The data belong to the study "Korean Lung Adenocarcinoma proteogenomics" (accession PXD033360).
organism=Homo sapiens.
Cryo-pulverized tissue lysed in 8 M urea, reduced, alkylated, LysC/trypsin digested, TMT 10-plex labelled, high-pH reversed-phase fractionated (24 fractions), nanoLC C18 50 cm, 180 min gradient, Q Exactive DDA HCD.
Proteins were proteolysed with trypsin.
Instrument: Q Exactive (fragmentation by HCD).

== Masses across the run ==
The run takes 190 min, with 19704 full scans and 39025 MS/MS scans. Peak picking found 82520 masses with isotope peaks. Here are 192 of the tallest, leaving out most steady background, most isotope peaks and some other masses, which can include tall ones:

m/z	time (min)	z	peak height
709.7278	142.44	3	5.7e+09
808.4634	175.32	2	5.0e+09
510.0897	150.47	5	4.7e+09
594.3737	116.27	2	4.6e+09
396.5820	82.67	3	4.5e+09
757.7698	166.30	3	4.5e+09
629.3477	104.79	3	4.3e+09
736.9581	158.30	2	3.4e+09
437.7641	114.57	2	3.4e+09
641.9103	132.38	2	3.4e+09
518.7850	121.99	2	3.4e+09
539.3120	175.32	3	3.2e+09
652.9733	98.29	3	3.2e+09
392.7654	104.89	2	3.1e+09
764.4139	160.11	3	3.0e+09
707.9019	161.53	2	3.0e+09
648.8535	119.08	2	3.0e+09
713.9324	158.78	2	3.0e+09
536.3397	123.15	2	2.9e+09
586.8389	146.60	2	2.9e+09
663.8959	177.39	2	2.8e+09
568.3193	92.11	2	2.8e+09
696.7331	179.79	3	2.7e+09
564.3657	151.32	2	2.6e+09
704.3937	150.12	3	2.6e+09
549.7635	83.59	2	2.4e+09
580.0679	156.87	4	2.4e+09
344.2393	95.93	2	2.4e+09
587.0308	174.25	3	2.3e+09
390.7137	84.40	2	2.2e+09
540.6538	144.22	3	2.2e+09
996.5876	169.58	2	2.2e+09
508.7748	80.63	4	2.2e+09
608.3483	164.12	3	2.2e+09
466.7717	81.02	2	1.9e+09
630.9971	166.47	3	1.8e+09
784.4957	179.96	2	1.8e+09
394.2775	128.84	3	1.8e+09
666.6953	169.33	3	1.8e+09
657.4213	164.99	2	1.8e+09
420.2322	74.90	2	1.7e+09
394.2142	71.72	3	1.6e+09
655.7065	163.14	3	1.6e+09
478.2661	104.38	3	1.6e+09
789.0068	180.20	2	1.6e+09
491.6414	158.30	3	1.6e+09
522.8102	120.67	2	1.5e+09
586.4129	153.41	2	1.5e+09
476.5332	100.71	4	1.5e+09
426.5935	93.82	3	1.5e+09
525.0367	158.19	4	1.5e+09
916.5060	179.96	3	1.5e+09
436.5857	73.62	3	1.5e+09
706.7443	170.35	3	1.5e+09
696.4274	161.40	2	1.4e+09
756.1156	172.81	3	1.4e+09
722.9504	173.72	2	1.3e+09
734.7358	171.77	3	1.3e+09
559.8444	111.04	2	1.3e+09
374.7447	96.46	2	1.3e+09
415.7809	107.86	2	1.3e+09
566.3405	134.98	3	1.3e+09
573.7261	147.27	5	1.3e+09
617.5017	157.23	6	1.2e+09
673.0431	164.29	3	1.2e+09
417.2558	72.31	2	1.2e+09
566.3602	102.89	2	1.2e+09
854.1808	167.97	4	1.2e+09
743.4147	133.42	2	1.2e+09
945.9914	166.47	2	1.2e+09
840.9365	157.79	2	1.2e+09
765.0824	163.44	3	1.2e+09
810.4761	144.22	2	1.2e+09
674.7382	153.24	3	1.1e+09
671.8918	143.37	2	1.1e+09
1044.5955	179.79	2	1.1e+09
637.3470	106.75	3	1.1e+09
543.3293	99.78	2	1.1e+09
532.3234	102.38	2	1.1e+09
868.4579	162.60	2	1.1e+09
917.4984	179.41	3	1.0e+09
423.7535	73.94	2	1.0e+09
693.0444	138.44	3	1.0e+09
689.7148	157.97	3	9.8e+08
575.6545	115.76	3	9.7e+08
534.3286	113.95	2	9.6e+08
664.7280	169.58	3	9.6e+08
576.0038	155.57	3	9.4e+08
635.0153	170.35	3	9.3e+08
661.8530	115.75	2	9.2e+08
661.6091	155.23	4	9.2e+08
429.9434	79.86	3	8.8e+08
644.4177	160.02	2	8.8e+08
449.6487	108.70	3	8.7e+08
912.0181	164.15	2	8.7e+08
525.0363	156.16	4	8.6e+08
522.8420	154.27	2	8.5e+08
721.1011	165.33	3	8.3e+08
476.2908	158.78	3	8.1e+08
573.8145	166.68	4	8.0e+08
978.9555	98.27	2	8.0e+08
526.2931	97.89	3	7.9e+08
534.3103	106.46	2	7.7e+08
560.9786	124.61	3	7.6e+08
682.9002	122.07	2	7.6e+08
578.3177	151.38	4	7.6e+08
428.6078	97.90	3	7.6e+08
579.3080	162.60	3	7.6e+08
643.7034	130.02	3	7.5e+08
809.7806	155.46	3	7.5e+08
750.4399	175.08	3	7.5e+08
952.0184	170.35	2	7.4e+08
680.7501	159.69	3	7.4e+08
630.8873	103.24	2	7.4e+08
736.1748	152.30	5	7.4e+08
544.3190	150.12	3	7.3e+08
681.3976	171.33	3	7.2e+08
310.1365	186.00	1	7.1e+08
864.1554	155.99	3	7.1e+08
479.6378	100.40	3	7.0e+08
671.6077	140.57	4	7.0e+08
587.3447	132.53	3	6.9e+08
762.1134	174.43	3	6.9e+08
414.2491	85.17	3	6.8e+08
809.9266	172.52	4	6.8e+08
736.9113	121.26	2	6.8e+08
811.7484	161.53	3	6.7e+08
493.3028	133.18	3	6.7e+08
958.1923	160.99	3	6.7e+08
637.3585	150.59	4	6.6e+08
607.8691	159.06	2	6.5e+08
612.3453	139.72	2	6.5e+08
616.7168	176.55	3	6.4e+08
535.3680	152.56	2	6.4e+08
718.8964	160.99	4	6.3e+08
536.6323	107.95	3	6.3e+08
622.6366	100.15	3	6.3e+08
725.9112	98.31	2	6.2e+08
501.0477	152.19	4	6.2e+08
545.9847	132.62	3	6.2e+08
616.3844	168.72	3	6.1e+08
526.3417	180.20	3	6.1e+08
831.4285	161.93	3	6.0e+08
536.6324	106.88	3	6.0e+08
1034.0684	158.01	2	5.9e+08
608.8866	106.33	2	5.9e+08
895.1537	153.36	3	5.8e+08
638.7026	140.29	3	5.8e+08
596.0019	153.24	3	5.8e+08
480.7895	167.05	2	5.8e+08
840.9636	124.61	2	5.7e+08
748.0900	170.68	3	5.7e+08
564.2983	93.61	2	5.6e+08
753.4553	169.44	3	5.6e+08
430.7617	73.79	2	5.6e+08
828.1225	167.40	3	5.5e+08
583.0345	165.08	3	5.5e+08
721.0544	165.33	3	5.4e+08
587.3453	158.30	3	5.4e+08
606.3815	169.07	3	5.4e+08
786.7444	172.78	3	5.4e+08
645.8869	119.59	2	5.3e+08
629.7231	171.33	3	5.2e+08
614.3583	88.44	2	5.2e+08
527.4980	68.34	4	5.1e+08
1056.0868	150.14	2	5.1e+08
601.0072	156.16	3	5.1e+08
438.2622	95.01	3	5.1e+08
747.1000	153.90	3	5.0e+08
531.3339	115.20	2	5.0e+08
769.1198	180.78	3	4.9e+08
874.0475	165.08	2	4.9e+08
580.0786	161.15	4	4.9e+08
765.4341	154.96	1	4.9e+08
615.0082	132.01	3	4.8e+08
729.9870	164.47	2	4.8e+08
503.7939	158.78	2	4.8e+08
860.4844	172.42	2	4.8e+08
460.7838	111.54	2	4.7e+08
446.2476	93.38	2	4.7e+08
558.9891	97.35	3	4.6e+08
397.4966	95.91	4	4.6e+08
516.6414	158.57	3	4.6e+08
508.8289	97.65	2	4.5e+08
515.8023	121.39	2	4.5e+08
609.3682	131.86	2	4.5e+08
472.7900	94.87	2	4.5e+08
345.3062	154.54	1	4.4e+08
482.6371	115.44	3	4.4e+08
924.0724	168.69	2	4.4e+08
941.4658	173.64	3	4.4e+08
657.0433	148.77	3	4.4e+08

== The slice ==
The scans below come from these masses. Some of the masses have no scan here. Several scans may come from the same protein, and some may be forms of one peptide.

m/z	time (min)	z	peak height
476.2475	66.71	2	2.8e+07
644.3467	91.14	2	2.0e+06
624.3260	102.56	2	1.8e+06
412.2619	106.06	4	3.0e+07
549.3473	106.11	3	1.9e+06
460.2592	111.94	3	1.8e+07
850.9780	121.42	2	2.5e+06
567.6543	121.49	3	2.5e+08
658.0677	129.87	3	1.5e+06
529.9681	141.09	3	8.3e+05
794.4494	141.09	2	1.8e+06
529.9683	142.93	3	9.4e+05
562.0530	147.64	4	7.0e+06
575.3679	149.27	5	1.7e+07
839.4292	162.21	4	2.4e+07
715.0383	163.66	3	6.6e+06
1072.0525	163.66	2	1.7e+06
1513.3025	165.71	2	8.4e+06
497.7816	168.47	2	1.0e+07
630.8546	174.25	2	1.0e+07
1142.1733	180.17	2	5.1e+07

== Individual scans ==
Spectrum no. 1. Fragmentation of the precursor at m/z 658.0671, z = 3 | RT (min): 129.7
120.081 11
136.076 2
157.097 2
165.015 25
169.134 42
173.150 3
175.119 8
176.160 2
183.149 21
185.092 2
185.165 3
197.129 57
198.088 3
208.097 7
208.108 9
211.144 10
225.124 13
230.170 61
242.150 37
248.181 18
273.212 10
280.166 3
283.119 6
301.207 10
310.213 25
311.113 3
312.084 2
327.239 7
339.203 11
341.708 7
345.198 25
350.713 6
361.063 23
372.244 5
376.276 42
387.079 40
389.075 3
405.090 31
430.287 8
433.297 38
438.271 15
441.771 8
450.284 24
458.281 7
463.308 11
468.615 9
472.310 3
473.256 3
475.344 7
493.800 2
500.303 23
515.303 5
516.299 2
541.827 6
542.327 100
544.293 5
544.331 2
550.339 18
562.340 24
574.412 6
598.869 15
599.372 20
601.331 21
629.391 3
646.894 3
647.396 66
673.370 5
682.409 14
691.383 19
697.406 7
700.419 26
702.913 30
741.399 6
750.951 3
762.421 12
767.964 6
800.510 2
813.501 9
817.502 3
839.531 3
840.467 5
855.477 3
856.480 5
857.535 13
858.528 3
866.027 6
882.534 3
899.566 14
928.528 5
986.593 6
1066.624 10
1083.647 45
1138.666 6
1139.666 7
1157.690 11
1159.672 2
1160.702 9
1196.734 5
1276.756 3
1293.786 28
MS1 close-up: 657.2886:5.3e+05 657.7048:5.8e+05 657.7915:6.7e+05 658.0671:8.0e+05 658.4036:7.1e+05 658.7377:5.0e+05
Top candidate: LQPVLQPLPSPGVGGK(+229.16)R - almost certain
From: Collagen alpha-3(VI) chain (COL6A3, P12111)
Matched peaks:
175.12: y1
225.12: b2-NH3
230.17: tag ion
242.15: b2
310.21: internal-PVL
339.20: b3
438.27: b4
441.77: y7-NH3^2+
450.28: y7^2+
472.31: internal-GGK(+229.16)
493.80: y8^2+
542.33: y9^2+
598.87: y10^2+
599.37: y10^2+ iso1
629.39: y4-NH3
647.40: y11^2+
702.91: y12-NH3^2+
767.96: y13^2+
817.50: y14^2+
866.03: y15^2+
882.53: y7-NH3
899.57: y7
986.59: precursor^2+
1066.62: y9-NH3
1083.65: y9
1196.73: y10
1276.76: y11-NH3
1293.79: y11

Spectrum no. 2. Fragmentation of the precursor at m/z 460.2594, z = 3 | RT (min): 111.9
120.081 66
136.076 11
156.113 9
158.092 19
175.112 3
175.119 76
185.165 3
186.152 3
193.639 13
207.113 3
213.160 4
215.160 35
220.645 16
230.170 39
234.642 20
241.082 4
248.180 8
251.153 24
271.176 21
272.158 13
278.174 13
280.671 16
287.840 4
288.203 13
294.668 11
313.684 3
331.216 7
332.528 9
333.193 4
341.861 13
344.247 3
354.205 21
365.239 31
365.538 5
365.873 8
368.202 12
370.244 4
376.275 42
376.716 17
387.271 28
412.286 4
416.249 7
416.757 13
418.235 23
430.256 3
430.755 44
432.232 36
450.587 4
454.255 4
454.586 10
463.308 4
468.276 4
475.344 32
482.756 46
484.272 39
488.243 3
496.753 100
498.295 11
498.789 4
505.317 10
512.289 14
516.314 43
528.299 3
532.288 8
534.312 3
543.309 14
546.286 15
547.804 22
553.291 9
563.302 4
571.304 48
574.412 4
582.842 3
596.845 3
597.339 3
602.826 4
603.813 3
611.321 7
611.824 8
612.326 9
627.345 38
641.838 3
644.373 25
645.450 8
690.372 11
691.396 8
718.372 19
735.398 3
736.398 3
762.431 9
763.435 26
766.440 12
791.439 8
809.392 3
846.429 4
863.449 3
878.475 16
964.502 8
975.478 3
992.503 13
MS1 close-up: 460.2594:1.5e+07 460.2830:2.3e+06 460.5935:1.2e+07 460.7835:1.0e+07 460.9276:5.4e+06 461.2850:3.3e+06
Top candidate: (+229.16)-RDSFQEVLR - almost certain
From: Collagen alpha-3(VI) chain (COL6A3, P12111)
Matched peaks:
120.08: imm F
158.09: y1-NH3
175.12: y1
185.17: internal-VL-CO
193.64: b1^2+
213.16: internal-VL
230.17: tag ion
251.15: b2^2+
271.18: y2-NH3
288.20: y2
294.67: b3^2+
313.68: y5-H2O^2+
368.20: b4^2+
370.24: y3-NH3
387.27: y3
432.23: b5^2+
454.26: precursor-H2O^3+
454.59: precursor-NH3^3+
484.27: b2-NH3
488.24: b6-NH3^2+
496.75: b6^2+
516.31: y4
546.29: b7^2+
571.30: b3-NH3
602.83: b8^2+
627.35: y5-NH3
644.37: y5
718.37: b4-NH3
735.40: b4
791.44: y6
846.43: b5-NH3
863.45: b5
878.48: y7
964.50: a6
975.48: b6-NH3
992.50: b6

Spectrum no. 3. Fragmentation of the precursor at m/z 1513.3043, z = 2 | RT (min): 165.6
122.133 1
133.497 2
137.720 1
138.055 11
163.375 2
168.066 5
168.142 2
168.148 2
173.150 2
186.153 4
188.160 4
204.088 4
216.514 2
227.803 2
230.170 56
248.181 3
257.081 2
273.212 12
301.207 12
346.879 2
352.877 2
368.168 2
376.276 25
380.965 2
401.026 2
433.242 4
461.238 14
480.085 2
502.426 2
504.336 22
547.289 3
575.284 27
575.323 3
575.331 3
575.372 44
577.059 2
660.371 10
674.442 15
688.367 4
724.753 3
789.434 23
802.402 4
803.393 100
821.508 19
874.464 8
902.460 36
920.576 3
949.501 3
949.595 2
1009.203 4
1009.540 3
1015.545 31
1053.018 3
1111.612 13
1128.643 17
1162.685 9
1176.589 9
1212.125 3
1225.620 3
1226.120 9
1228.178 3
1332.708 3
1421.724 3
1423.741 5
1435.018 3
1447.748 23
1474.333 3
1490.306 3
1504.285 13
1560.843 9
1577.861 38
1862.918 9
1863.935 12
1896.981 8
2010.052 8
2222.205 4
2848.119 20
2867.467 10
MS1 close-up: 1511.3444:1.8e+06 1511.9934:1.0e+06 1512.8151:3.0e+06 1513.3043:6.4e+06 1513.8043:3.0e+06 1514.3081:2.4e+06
Top candidate: (+229.16)-AC(+57.02)NLDVILGFDGSRDQNVFVAQK(+229.16) at M+1 - almost certain
From: Collagen alpha-3(VI) chain (COL6A3, P12111)
Matched peaks:
230.17: tag ion
273.21: a1
301.21: b1
376.28: y1
433.24: a2
461.24: b2
504.34: y2
547.29: a3
575.28: b3
575.37: y3
660.37: a4
674.44: y4
688.37: b4
789.43: y12^2+
803.39: b5
821.51: y5
874.46: a6
902.46: b6
920.58: y6
1015.55: b7
1053.02: b17^2+
1111.61: y18^2+
1162.69: y8
1225.62: b20^2+
1226.12: b20^2+ iso1
1332.71: b10
1447.75: b11
1504.29: precursor-NH3^2+
1560.84: y12-NH3
1577.86: y12
1862.92: b15
1863.94: b15 iso1
1896.98: y15
2010.05: y16
2222.21: y18

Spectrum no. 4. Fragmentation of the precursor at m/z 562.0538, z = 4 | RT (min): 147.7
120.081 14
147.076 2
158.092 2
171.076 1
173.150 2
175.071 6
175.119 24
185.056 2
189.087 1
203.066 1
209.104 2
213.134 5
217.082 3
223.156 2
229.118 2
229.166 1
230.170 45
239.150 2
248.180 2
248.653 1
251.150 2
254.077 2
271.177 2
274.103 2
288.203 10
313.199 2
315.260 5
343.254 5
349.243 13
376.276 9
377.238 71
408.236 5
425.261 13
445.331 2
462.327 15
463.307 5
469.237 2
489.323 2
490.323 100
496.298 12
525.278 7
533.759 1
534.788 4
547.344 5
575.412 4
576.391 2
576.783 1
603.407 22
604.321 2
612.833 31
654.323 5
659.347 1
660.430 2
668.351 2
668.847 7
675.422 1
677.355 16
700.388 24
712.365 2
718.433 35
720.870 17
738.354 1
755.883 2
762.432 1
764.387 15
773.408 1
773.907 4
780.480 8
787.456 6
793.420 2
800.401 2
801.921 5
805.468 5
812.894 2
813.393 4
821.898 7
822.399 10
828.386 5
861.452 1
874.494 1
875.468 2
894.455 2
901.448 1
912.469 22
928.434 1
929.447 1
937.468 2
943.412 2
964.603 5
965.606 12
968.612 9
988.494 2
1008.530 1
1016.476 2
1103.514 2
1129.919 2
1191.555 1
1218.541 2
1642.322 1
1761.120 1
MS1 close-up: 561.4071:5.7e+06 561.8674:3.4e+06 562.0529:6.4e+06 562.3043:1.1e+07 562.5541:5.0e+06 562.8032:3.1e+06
Top candidate: (+229.16)-FLIDSSEGVRPDGFAHIR - almost certain
From: Collagen alpha-3(VI) chain (COL6A3, P12111)
Matched peaks:
120.08: imm F
147.08: internal-SS-CO
158.09: y1-NH3
175.07: internal-SS
175.12: y1
185.06: internal-DS-H2O
189.09: internal-SE-CO
203.07: internal-DS
209.10: internal-AH
213.13: y3^2+
217.08: internal-SE
223.16: internal-HI-CO
229.12: internal-ID
230.17: tag ion
248.65: y4^2+
251.15: internal-HI
271.18: y2-NH3
274.10: internal-SEG
288.20: y2
313.20: internal-GVR
349.24: a1
377.24: b1
408.24: y3-NH3
425.26: y3
462.33: a2
490.32: b2
496.30: y4
534.79: y9^2+
575.41: a3
603.41: b3
604.32: y11-NH3^2+
612.83: y11^2+
668.35: y12-H2O^2+
668.85: y12-NH3^2+
677.36: y12^2+
700.39: y6
718.43: b4
720.87: y13^2+
764.39: y14^2+
773.41: b12^2+
787.46: b5-H2O
801.92: b13^2+
805.47: b5
812.89: y15-H2O^2+
813.39: y15-NH3^2+
821.90: y15^2+
822.40: y15^2+ iso1
874.49: b6-H2O
894.46: y8-H2O
912.47: y8

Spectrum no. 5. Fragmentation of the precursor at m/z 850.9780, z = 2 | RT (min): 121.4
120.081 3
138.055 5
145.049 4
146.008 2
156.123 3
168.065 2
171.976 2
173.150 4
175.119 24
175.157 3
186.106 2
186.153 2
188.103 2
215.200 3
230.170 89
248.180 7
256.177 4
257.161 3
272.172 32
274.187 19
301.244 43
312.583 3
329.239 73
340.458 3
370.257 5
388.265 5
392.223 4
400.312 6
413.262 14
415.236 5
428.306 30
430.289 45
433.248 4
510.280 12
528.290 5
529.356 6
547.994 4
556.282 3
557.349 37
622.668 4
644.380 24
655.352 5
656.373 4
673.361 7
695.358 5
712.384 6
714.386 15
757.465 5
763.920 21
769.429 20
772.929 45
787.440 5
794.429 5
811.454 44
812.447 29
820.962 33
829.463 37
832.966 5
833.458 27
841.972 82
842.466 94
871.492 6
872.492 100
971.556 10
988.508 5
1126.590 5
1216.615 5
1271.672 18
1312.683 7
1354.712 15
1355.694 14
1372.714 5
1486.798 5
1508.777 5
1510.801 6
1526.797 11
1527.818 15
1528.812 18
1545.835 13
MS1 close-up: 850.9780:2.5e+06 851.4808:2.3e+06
Top candidate: (+229.16)-VVESLDVGQDRVR - almost certain
From: Collagen alpha-3(VI) chain (COL6A3, P12111)
Matched peaks:
175.12: y1
230.17: tag ion
256.18: y2-H2O
257.16: y2-NH3
274.19: y2
301.24: a1
329.24: b1
400.31: a2
413.26: y3-NH3
415.24: y7^2+
428.31: b2
430.29: y3
528.29: y4-NH3
529.36: a3
557.35: b3
644.38: b4
712.38: y6-H2O
714.39: b11^2+
757.47: b5
763.92: b12^2+
811.45: y7-H2O
829.46: y7
841.97: precursor-H2O^2+
842.47: precursor-NH3^2+
872.49: b6
971.56: b7
1126.59: y10-H2O
1271.67: b10
1354.71: y12-H2O
1355.69: y12-NH3
1372.71: y12

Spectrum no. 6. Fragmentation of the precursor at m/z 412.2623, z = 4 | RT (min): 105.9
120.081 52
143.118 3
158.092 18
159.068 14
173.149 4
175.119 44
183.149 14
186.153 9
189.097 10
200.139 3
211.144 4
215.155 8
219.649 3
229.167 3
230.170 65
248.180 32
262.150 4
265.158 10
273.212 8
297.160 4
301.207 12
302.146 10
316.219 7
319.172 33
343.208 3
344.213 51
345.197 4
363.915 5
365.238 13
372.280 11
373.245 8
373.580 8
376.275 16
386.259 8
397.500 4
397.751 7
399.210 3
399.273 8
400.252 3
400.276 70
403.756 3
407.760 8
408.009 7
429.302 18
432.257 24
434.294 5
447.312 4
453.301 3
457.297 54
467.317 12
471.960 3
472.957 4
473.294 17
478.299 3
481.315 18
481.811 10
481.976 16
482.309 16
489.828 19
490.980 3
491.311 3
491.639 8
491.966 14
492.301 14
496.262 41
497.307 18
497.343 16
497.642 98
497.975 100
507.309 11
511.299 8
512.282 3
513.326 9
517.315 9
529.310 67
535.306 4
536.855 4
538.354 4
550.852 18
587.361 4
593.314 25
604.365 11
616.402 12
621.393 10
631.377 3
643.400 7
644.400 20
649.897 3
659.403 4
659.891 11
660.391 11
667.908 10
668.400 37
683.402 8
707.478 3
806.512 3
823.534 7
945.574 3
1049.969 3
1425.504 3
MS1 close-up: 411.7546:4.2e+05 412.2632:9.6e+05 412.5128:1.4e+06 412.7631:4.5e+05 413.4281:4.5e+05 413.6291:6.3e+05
Top candidate: (+229.16)-NIFK(+229.16)RPLGSR - almost certain
From: Collagen alpha-3(VI) chain (COL6A3, P12111)
Matched peaks:
120.08: imm F
158.09: y1-NH3
175.12: y1
230.17: tag ion
262.15: y2
265.16: y5^2+
302.15: y3-NH3
316.22: a1
319.17: y3
343.21: y6^2+
344.21: b1
373.25: b5^3+
373.58: b5^3+ iso1
407.76: precursor-H2O^4+
408.01: precursor-NH3^4+
429.30: a2
432.26: y4
457.30: b2
481.32: b4^2+
491.31: b9^3+
511.30: y5-H2O
512.28: y5-NH3
513.33: y7-NH3^2+
529.31: y5
550.85: b5-NH3^2+
604.37: b3
643.40: y9-NH3^2+

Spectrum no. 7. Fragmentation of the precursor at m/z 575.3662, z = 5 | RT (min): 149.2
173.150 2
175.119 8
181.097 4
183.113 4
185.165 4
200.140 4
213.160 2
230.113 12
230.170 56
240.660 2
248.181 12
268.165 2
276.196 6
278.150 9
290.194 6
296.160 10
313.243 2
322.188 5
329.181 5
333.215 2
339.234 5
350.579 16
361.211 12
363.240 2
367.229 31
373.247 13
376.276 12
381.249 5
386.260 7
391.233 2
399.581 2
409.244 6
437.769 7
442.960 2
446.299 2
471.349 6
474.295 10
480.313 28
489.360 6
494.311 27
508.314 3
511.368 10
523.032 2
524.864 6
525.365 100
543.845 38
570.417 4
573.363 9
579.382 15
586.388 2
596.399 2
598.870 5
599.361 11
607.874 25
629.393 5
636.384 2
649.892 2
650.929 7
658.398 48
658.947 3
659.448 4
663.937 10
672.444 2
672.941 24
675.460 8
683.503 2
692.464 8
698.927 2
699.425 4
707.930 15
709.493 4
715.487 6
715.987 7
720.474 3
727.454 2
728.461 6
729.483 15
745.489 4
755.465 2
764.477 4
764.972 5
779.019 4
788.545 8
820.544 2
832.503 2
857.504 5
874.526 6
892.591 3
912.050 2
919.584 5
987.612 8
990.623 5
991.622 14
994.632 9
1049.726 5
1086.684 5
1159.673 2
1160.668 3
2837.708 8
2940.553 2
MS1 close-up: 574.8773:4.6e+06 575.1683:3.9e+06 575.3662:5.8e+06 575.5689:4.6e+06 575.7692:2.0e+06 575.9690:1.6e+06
Top candidate: (+229.16)-HIVLK(+229.16)PPTIVTQVIEVNK(+229.16)R at M+1 - almost certain
From: Collagen alpha-3(VI) chain (COL6A3, P12111)
Matched peaks:
175.12: y1
185.17: internal-IV-CO
213.16: internal-IV
230.11: internal-TQ
230.17: tag ion
240.66: b2^2+
278.15: internal-PPT-H2O
290.19: b3^2+
296.16: internal-PPT
329.18: internal-VTQ
339.23: a1
350.58: b5^3+
367.23: b1
373.25: y4^2+
409.24: internal-PPTI
437.77: y5^2+
471.35: internal-LK(+229.16)
480.31: b2
494.31: y6^2+
508.31: internal-PPTIV
525.37: b5^2+
543.85: y7^2+
570.42: internal-VLK(+229.16)
579.38: b3
598.87: y8-H2O^2+
599.36: y8-NH3^2+
607.87: y8^2+
629.39: y3-NH3
658.40: y9^2+
663.94: b8-H2O^2+
672.94: b8^2+
683.50: internal-IVLK(+229.16)
692.46: b4
698.93: y10-H2O^2+
699.43: y10-NH3^2+
707.93: y10^2+
720.47: b9-H2O^2+
727.45: y15^3+
728.46: y4-NH3
729.48: b9^2+
745.49: y4
755.47: y11-H2O^2+
764.48: y11^2+
764.97: y11^2+ iso1
779.02: b10^2+
857.50: y5-NH3
874.53: y5
912.05: y14^2+
987.61: y6
1049.73: b5
1086.68: y7

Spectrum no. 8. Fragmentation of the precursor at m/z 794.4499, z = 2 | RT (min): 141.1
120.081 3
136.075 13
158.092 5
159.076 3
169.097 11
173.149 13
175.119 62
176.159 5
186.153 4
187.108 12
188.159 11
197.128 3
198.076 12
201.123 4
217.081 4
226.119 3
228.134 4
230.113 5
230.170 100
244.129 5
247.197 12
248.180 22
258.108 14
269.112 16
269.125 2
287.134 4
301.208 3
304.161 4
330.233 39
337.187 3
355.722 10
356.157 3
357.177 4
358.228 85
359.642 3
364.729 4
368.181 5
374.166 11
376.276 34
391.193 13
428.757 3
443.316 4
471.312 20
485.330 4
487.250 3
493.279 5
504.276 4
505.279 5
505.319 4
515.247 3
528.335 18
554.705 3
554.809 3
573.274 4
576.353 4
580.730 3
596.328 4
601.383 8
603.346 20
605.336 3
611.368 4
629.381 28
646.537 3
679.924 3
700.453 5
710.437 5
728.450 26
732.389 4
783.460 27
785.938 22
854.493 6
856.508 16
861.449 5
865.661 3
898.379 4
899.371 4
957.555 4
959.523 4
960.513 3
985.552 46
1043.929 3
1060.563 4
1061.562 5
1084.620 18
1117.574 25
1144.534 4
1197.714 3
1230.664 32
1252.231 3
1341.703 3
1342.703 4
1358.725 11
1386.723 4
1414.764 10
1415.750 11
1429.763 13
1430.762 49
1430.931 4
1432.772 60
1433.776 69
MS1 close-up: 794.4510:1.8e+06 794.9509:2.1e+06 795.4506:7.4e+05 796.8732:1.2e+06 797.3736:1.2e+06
Top candidate: (+229.16)-QLGTVQQ(+0.98)VISER - almost certain
From: Collagen alpha-3(VI) chain (COL6A3, P12111)
Matched peaks:
158.09: y1-NH3
159.08: internal-GT
175.12: y1
201.12: internal-TV
217.08: internal-SE
228.13: internal-VQ
230.11: internal-QQ(+0.98)-CO
230.17: tag ion
258.11: internal-QQ(+0.98)
287.13: y2-NH3
304.16: y2
330.23: a1
357.18: internal-VQQ(+0.98)
358.23: b1
374.17: y3-NH3
391.19: y3
443.32: a2
471.31: b2
487.25: y4-NH3
504.28: y4
528.34: b3
601.38: a4
603.35: y5
611.37: b4-H2O
629.38: b4
700.45: a5
710.44: b5-H2O
728.45: b5
732.39: y6
785.94: precursor-NH3^2+
856.51: b6
957.56: a7
959.52: y8
985.55: b7
1060.56: y9
1084.62: b8
1117.57: y10
1230.66: y11

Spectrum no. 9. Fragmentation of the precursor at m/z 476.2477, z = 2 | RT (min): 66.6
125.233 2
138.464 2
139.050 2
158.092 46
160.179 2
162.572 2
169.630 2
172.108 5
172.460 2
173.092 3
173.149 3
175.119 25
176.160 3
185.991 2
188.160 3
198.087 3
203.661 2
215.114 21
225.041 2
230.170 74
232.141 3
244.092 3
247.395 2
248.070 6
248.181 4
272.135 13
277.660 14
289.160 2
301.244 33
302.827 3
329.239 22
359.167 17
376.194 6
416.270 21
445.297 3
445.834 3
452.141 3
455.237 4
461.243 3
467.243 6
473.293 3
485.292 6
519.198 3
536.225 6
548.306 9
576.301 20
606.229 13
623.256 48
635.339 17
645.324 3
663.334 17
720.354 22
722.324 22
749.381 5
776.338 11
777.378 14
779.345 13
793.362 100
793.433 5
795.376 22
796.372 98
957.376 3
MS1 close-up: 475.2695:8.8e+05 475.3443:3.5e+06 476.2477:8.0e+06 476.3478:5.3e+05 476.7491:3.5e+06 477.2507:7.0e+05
Top candidate: (+229.16)-VSC(+57.02)SGGR - almost certain
From: Collagen alpha-3(VI) chain (COL6A3, P12111)
Matched peaks:
158.09: y1-NH3
175.12: y1
215.11: y2-NH3
230.17: tag ion
232.14: y2
248.07: internal-SC(+57.02)
272.14: y3-NH3
289.16: y3
301.24: a1
329.24: b1
359.17: y4-NH3
376.19: y4
416.27: b2
467.24: precursor-H2O^2+
519.20: y5-NH3
536.23: y5
548.31: a3
576.30: b3
606.23: y6-NH3
623.26: y6
635.34: a4
645.32: b4-H2O
663.33: b4
720.35: b5
749.38: a6
777.38: b6

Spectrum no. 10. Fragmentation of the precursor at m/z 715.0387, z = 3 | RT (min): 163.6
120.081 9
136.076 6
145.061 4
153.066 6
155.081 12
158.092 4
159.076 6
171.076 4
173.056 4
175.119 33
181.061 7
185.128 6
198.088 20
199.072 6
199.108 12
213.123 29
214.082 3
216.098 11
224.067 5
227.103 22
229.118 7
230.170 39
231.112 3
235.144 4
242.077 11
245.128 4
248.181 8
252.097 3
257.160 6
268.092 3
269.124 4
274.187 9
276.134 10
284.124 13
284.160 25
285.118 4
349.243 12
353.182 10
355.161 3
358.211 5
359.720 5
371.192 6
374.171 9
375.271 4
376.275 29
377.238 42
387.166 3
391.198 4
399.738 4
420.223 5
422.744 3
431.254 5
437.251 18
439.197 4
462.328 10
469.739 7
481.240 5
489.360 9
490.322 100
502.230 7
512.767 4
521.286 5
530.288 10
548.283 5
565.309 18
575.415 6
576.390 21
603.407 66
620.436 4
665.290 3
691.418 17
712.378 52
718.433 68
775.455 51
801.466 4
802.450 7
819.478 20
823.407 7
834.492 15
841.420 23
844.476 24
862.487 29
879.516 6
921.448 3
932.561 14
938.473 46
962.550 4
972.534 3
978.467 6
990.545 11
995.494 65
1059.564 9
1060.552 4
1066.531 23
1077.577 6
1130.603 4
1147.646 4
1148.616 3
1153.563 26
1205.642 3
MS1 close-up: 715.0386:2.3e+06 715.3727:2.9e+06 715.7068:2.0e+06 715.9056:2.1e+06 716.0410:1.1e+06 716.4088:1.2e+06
Top candidate: (+229.16)-FLIDGSQSAGPEFQYVR - almost certain
From: Collagen alpha-3(VI) chain (COL6A3, P12111)
Matched peaks:
120.08: imm F
136.08: imm Y
145.06: internal-GS
155.08: internal-GP
158.09: y1-NH3
159.08: internal-SA
173.06: internal-DG
175.12: y1
198.09: internal-SQ-H2O
199.11: internal-PE-CO
216.10: internal-SQ
227.10: internal-PE
229.12: internal-ID
230.17: tag ion
257.16: y2-NH3
274.19: y2
276.13: internal-FQ
284.12: internal-GPE
349.24: a1
355.16: internal-AGPE
374.17: internal-PEF
377.24: b1
391.20: internal-QYV
420.22: y3-NH3
437.25: y3
439.20: internal-FQY
462.33: a2
469.74: y7^2+
490.32: b2
502.23: internal-PEFQ
548.28: y4-NH3
565.31: y4
575.42: a3
603.41: b3
665.29: internal-PEFQY
712.38: y5
718.43: b4
775.46: b5
823.41: y6-H2O
834.49: a6
841.42: y6
844.48: b6-H2O
862.49: b6
921.45: y7-NH3
938.47: y7
962.55: a7
972.53: b7-H2O
978.47: y8-NH3
990.55: b7
995.49: y8
1059.56: b8-H2O
1060.55: b8-NH3
1066.53: y9
1077.58: b8
1130.60: b9-H2O
1148.62: b9
1153.56: y10
1205.64: b10

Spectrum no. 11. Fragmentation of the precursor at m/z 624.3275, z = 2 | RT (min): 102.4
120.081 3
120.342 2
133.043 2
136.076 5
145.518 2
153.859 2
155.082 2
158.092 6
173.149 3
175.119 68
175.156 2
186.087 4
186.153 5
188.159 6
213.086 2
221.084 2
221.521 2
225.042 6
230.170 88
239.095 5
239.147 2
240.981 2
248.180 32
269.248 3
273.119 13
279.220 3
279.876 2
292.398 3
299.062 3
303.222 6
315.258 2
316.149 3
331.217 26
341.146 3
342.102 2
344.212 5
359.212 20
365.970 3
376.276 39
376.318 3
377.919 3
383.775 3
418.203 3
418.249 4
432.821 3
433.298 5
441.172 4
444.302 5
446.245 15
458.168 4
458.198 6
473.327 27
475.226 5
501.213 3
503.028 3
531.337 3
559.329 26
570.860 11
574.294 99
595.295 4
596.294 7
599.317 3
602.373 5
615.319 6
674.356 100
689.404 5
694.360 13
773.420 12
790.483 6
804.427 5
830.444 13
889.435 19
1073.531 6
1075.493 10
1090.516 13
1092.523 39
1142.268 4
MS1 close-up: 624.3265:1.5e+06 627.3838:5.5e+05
Top candidate: (+229.16)-ESLDVGQDR - almost certain
From: Collagen alpha-3(VI) chain (COL6A3, P12111)
Matched peaks:
158.09: y1-NH3
175.12: y1
186.09: internal-GQ
230.17: tag ion
273.12: y2-NH3
316.15: internal-SLD
331.22: a1
359.21: b1
418.20: y3
418.25: a2
446.25: b2
458.20: y4-NH3
475.23: y4
531.34: a3
559.33: b3
574.29: y5
615.32: precursor-H2O^2+
674.36: b4
773.42: b5
830.44: b6
889.44: y8
1073.53: b8

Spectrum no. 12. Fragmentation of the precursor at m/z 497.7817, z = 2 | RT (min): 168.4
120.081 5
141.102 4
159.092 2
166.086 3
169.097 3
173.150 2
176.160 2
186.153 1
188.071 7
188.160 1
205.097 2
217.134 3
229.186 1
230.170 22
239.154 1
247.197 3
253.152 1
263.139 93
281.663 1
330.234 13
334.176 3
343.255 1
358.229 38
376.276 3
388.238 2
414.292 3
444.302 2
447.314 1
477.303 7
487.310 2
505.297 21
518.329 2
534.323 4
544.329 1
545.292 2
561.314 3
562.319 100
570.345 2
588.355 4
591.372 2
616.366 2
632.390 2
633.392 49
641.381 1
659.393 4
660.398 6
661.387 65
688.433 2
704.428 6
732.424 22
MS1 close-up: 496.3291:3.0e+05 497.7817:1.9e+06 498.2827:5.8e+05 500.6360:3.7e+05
Top candidate: (+229.16)-QFGVAPF - almost certain
From: Collagen alpha-3(VI) chain (COL6A3, P12111)
Matched peaks:
120.08: imm F
141.10: internal-AP-CO
166.09: y1
169.10: internal-AP
205.10: internal-FG
230.17: tag ion
263.14: y2
330.23: a1
334.18: y3
358.23: b1
477.30: a2
505.30: b2
534.32: a3
545.29: b3-NH3
562.32: b3
633.39: a4
661.39: b4
704.43: a5
732.42: b5

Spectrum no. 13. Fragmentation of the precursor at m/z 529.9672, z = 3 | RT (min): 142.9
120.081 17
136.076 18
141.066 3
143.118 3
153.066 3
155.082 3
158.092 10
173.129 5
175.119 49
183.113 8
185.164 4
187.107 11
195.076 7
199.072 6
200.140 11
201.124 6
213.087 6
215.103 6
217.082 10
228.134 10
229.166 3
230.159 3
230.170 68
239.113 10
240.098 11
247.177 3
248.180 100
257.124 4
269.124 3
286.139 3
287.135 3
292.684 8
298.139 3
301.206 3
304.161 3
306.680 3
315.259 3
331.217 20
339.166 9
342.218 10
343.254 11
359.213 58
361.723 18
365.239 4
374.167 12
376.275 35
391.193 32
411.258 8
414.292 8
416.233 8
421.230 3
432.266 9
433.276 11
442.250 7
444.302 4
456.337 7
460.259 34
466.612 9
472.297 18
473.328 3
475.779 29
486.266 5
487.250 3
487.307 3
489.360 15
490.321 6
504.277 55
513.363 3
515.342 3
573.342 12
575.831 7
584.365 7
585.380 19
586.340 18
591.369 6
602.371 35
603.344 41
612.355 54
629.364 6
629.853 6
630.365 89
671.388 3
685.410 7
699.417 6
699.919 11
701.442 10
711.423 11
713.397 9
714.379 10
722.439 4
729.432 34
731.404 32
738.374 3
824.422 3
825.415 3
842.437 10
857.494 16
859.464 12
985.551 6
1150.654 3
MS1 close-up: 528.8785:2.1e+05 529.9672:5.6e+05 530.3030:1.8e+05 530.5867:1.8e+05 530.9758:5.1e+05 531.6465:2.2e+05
Same neutral mass as scan 8, in a different charge state, but 2 min later. A modification may sit on another residue here, which would move the fragments between the two sites. Shared peaks include that scan's b7, y1, y2, y3, y4 and y5.
Top candidate: (+229.16)-Q(+0.98)LGTVQQVISER - almost certain
From: Collagen alpha-3(VI) chain (COL6A3, P12111)
Matched peaks:
158.09: y1-NH3
173.13: internal-TV-CO
175.12: y1
183.11: internal-TV-H2O
199.07: internal-SE-H2O
200.14: internal-VQ-CO
201.12: internal-TV
217.08: internal-SE
228.13: internal-VQ
230.17: tag ion
257.12: internal-QQ
287.14: y2-NH3
304.16: y2
331.22: a1
359.21: b1
374.17: y3-NH3
391.19: y3
421.23: y7-H2O^2+
444.30: a2
472.30: b2
486.27: y4-H2O
487.25: y4-NH3
504.28: y4
602.37: a4
603.34: y5
612.36: b4-H2O
630.37: b4
701.44: a5
711.42: b5-H2O
713.40: y6-H2O
714.38: y6-NH3
729.43: b5
731.40: y6
842.44: y7-NH3
857.49: b6
859.46: y7
985.55: b7

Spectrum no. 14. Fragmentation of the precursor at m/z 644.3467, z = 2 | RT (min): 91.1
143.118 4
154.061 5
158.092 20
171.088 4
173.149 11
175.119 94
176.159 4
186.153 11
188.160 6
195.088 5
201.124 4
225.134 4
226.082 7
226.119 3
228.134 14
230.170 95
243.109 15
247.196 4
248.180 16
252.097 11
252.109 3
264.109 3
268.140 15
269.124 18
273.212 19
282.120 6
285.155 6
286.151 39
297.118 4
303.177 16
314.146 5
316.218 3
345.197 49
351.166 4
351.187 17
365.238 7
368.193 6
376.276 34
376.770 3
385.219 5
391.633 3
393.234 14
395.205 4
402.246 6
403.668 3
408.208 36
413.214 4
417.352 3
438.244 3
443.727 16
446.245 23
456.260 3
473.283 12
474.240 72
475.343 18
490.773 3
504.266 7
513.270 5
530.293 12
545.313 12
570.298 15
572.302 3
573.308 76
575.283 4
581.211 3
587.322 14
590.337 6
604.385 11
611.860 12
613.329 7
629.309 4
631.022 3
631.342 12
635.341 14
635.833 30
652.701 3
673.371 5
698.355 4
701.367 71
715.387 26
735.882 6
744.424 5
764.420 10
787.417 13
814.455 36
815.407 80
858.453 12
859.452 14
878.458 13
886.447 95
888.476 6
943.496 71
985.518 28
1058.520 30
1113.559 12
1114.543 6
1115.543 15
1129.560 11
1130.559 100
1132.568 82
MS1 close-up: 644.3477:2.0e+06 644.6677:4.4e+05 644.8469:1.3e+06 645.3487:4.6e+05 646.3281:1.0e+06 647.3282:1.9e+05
Top candidate: (+229.16)-DEVQNAVQR - almost certain
From: Collagen alpha-3(VI) chain (COL6A3, P12111)
Matched peaks:
158.09: y1-NH3
175.12: y1
228.13: internal-VQ
230.17: tag ion
243.11: internal-QN
285.16: internal-NAV
286.15: y2-NH3
303.18: y2
314.15: internal-QNA
345.20: b1
385.22: y3-NH3
402.25: y3
413.21: internal-VQNA
446.25: a2
456.26: y4-NH3
473.28: y4
474.24: b2
545.31: a3
570.30: y5-NH3
573.31: b3
587.32: y5
635.34: precursor-H2O^2+
635.83: precursor-NH3^2+
673.37: a4
698.36: y6-NH3
701.37: b4
715.39: y6
787.42: a5
814.46: y7
815.41: b5
858.45: a6
886.45: b6
943.50: y8
985.52: b7

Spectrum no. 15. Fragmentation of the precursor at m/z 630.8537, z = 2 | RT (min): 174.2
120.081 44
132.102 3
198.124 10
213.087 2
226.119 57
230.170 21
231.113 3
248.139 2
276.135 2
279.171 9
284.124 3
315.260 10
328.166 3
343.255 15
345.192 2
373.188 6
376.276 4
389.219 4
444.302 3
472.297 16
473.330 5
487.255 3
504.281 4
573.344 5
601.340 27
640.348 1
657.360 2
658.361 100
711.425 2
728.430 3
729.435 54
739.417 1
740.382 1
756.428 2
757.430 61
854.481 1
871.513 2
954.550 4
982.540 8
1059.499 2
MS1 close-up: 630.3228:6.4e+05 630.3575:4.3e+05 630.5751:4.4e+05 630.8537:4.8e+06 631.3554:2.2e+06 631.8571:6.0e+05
Top candidate: (+229.16)-IEEGVPQFL - almost certain
From: Collagen alpha-3(VI) chain (COL6A3, P12111)
Matched peaks:
120.08: imm F
132.10: y1
198.12: internal-PQ-CO
226.12: internal-PQ
230.17: tag ion
248.14: internal-QF-CO
276.14: internal-QF
279.17: y2
315.26: a1
343.26: b1
373.19: internal-PQF
389.22: y3-H2O
444.30: a2
472.30: b2
487.26: y4-NH3
504.28: y4
573.34: a3
601.34: b3
640.35: b4-H2O
658.36: b4
729.44: a5
739.42: b5-H2O
757.43: b5
854.48: b6
954.55: a7
982.54: b7

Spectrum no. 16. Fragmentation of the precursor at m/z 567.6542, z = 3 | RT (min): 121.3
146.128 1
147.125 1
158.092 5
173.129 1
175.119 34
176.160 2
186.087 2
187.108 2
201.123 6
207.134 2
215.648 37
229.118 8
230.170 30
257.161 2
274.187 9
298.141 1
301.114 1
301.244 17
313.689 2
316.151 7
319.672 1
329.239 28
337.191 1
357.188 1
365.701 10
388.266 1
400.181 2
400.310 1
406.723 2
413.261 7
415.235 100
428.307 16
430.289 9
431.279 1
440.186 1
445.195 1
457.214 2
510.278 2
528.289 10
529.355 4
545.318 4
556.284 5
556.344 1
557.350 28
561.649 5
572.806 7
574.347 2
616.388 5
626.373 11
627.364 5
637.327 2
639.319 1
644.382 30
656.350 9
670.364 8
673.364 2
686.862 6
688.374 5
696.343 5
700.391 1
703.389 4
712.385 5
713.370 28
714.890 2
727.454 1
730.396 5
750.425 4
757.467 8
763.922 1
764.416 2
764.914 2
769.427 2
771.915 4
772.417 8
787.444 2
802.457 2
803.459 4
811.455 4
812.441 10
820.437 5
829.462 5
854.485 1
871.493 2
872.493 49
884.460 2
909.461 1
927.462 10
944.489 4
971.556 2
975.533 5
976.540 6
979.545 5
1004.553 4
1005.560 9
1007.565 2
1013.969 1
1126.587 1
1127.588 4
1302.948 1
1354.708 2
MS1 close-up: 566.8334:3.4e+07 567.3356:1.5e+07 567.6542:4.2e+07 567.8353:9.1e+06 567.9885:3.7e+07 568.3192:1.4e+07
The same neutral mass as scan 5, at another charge and at about the same time. Recurring here: that scan's b6, b7, b12^2+, y1, y2, y3, y7 and y7^2+.
Top candidate: (+229.16)-VVESLDVGQDRVR - almost certain
From: Collagen alpha-3(VI) chain (COL6A3, P12111)
Matched peaks:
158.09: y1-NH3
173.13: internal-SL-CO
175.12: y1
186.09: internal-GQ
201.12: internal-SL
207.13: y3-NH3^2+
215.65: y3^2+
229.12: internal-VE
230.17: tag ion
257.16: y2-NH3
274.19: y2
298.14: internal-VES-H2O
301.11: internal-GQD
301.24: a1
316.15: internal-VES
329.24: b1
337.19: y5^2+
357.19: y6-NH3^2+
365.70: y6^2+
400.18: internal-DVGQ
400.31: a2
406.72: y7-NH3^2+
413.26: y3-NH3
415.24: y7^2+
428.31: b2
430.29: y3
445.20: internal-ESLD
457.21: internal-GQDR
528.29: y4-NH3
529.36: a3
545.32: y4
557.35: b3
561.65: precursor-H2O^3+
572.81: y10^2+
616.39: a4
626.37: b4-H2O
637.33: y11^2+
644.38: b4
656.35: y5-NH3
686.86: y12^2+
712.39: y6-H2O
713.37: y6-NH3
730.40: y6
757.47: b5
763.92: b12^2+
811.46: y7-H2O
812.44: y7-NH3
829.46: y7
854.49: b6-H2O
872.49: b6
927.46: y8-NH3
944.49: y8
971.56: b7
1126.59: y10-H2O
1127.59: y10-NH3
1354.71: y12-H2O

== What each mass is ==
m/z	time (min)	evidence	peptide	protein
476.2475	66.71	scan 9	(+229.16)-VSC(+57.02)SGGR	COL6A3
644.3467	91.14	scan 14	(+229.16)-DEVQNAVQR	COL6A3
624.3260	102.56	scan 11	(+229.16)-ESLDVGQDR	COL6A3
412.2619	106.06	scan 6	(+229.16)-NIFK(+229.16)RPLGSR	COL6A3
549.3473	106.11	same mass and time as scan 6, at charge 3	(+229.16)-NIFK(+229.16)RPLGSR	COL6A3
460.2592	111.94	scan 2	(+229.16)-RDSFQEVLR	COL6A3
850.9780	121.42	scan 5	(+229.16)-VVESLDVGQDRVR	COL6A3
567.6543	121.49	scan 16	(+229.16)-VVESLDVGQDRVR	COL6A3
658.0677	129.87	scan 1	LQPVLQPLPSPGVGGK(+229.16)R	COL6A3
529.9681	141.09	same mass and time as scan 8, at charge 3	(+229.16)-QLGTVQQ(+0.98)VISER	COL6A3
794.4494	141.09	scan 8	(+229.16)-QLGTVQQ(+0.98)VISER	COL6A3
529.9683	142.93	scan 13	(+229.16)-Q(+0.98)LGTVQQVISER	COL6A3
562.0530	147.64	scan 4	(+229.16)-FLIDSSEGVRPDGFAHIR	COL6A3
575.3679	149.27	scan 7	(+229.16)-HIVLK(+229.16)PPTIVTQVIEVNK(+229.16)R at M+1	COL6A3
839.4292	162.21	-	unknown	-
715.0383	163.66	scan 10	(+229.16)-FLIDGSQSAGPEFQYVR	COL6A3
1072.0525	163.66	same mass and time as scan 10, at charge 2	(+229.16)-FLIDGSQSAGPEFQYVR	COL6A3
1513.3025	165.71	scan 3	(+229.16)-AC(+57.02)NLDVILGFDGSRDQNVFVAQK(+229.16) at M+1	COL6A3
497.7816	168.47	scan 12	(+229.16)-QFGVAPF	COL6A3
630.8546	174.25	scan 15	(+229.16)-IEEGVPQFL	COL6A3
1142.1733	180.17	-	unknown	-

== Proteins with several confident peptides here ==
- Scans 1, 2, 3, 4, 5, 6, 7, 8, 9, 10, 11, 12, 13, 14, 15 and 16: 14 peptides of Collagen alpha-3(VI) chain (COL6A3, P12111). These scans cover residues 426-444, 1054-1066, 1193-1204, 1216-1232, 1236-1252, 1293-1301, 1322-1340, 1361-1367, 1439-1456, 1652-1660, 1834-1856 and 1875-1881 of its 3177 residues.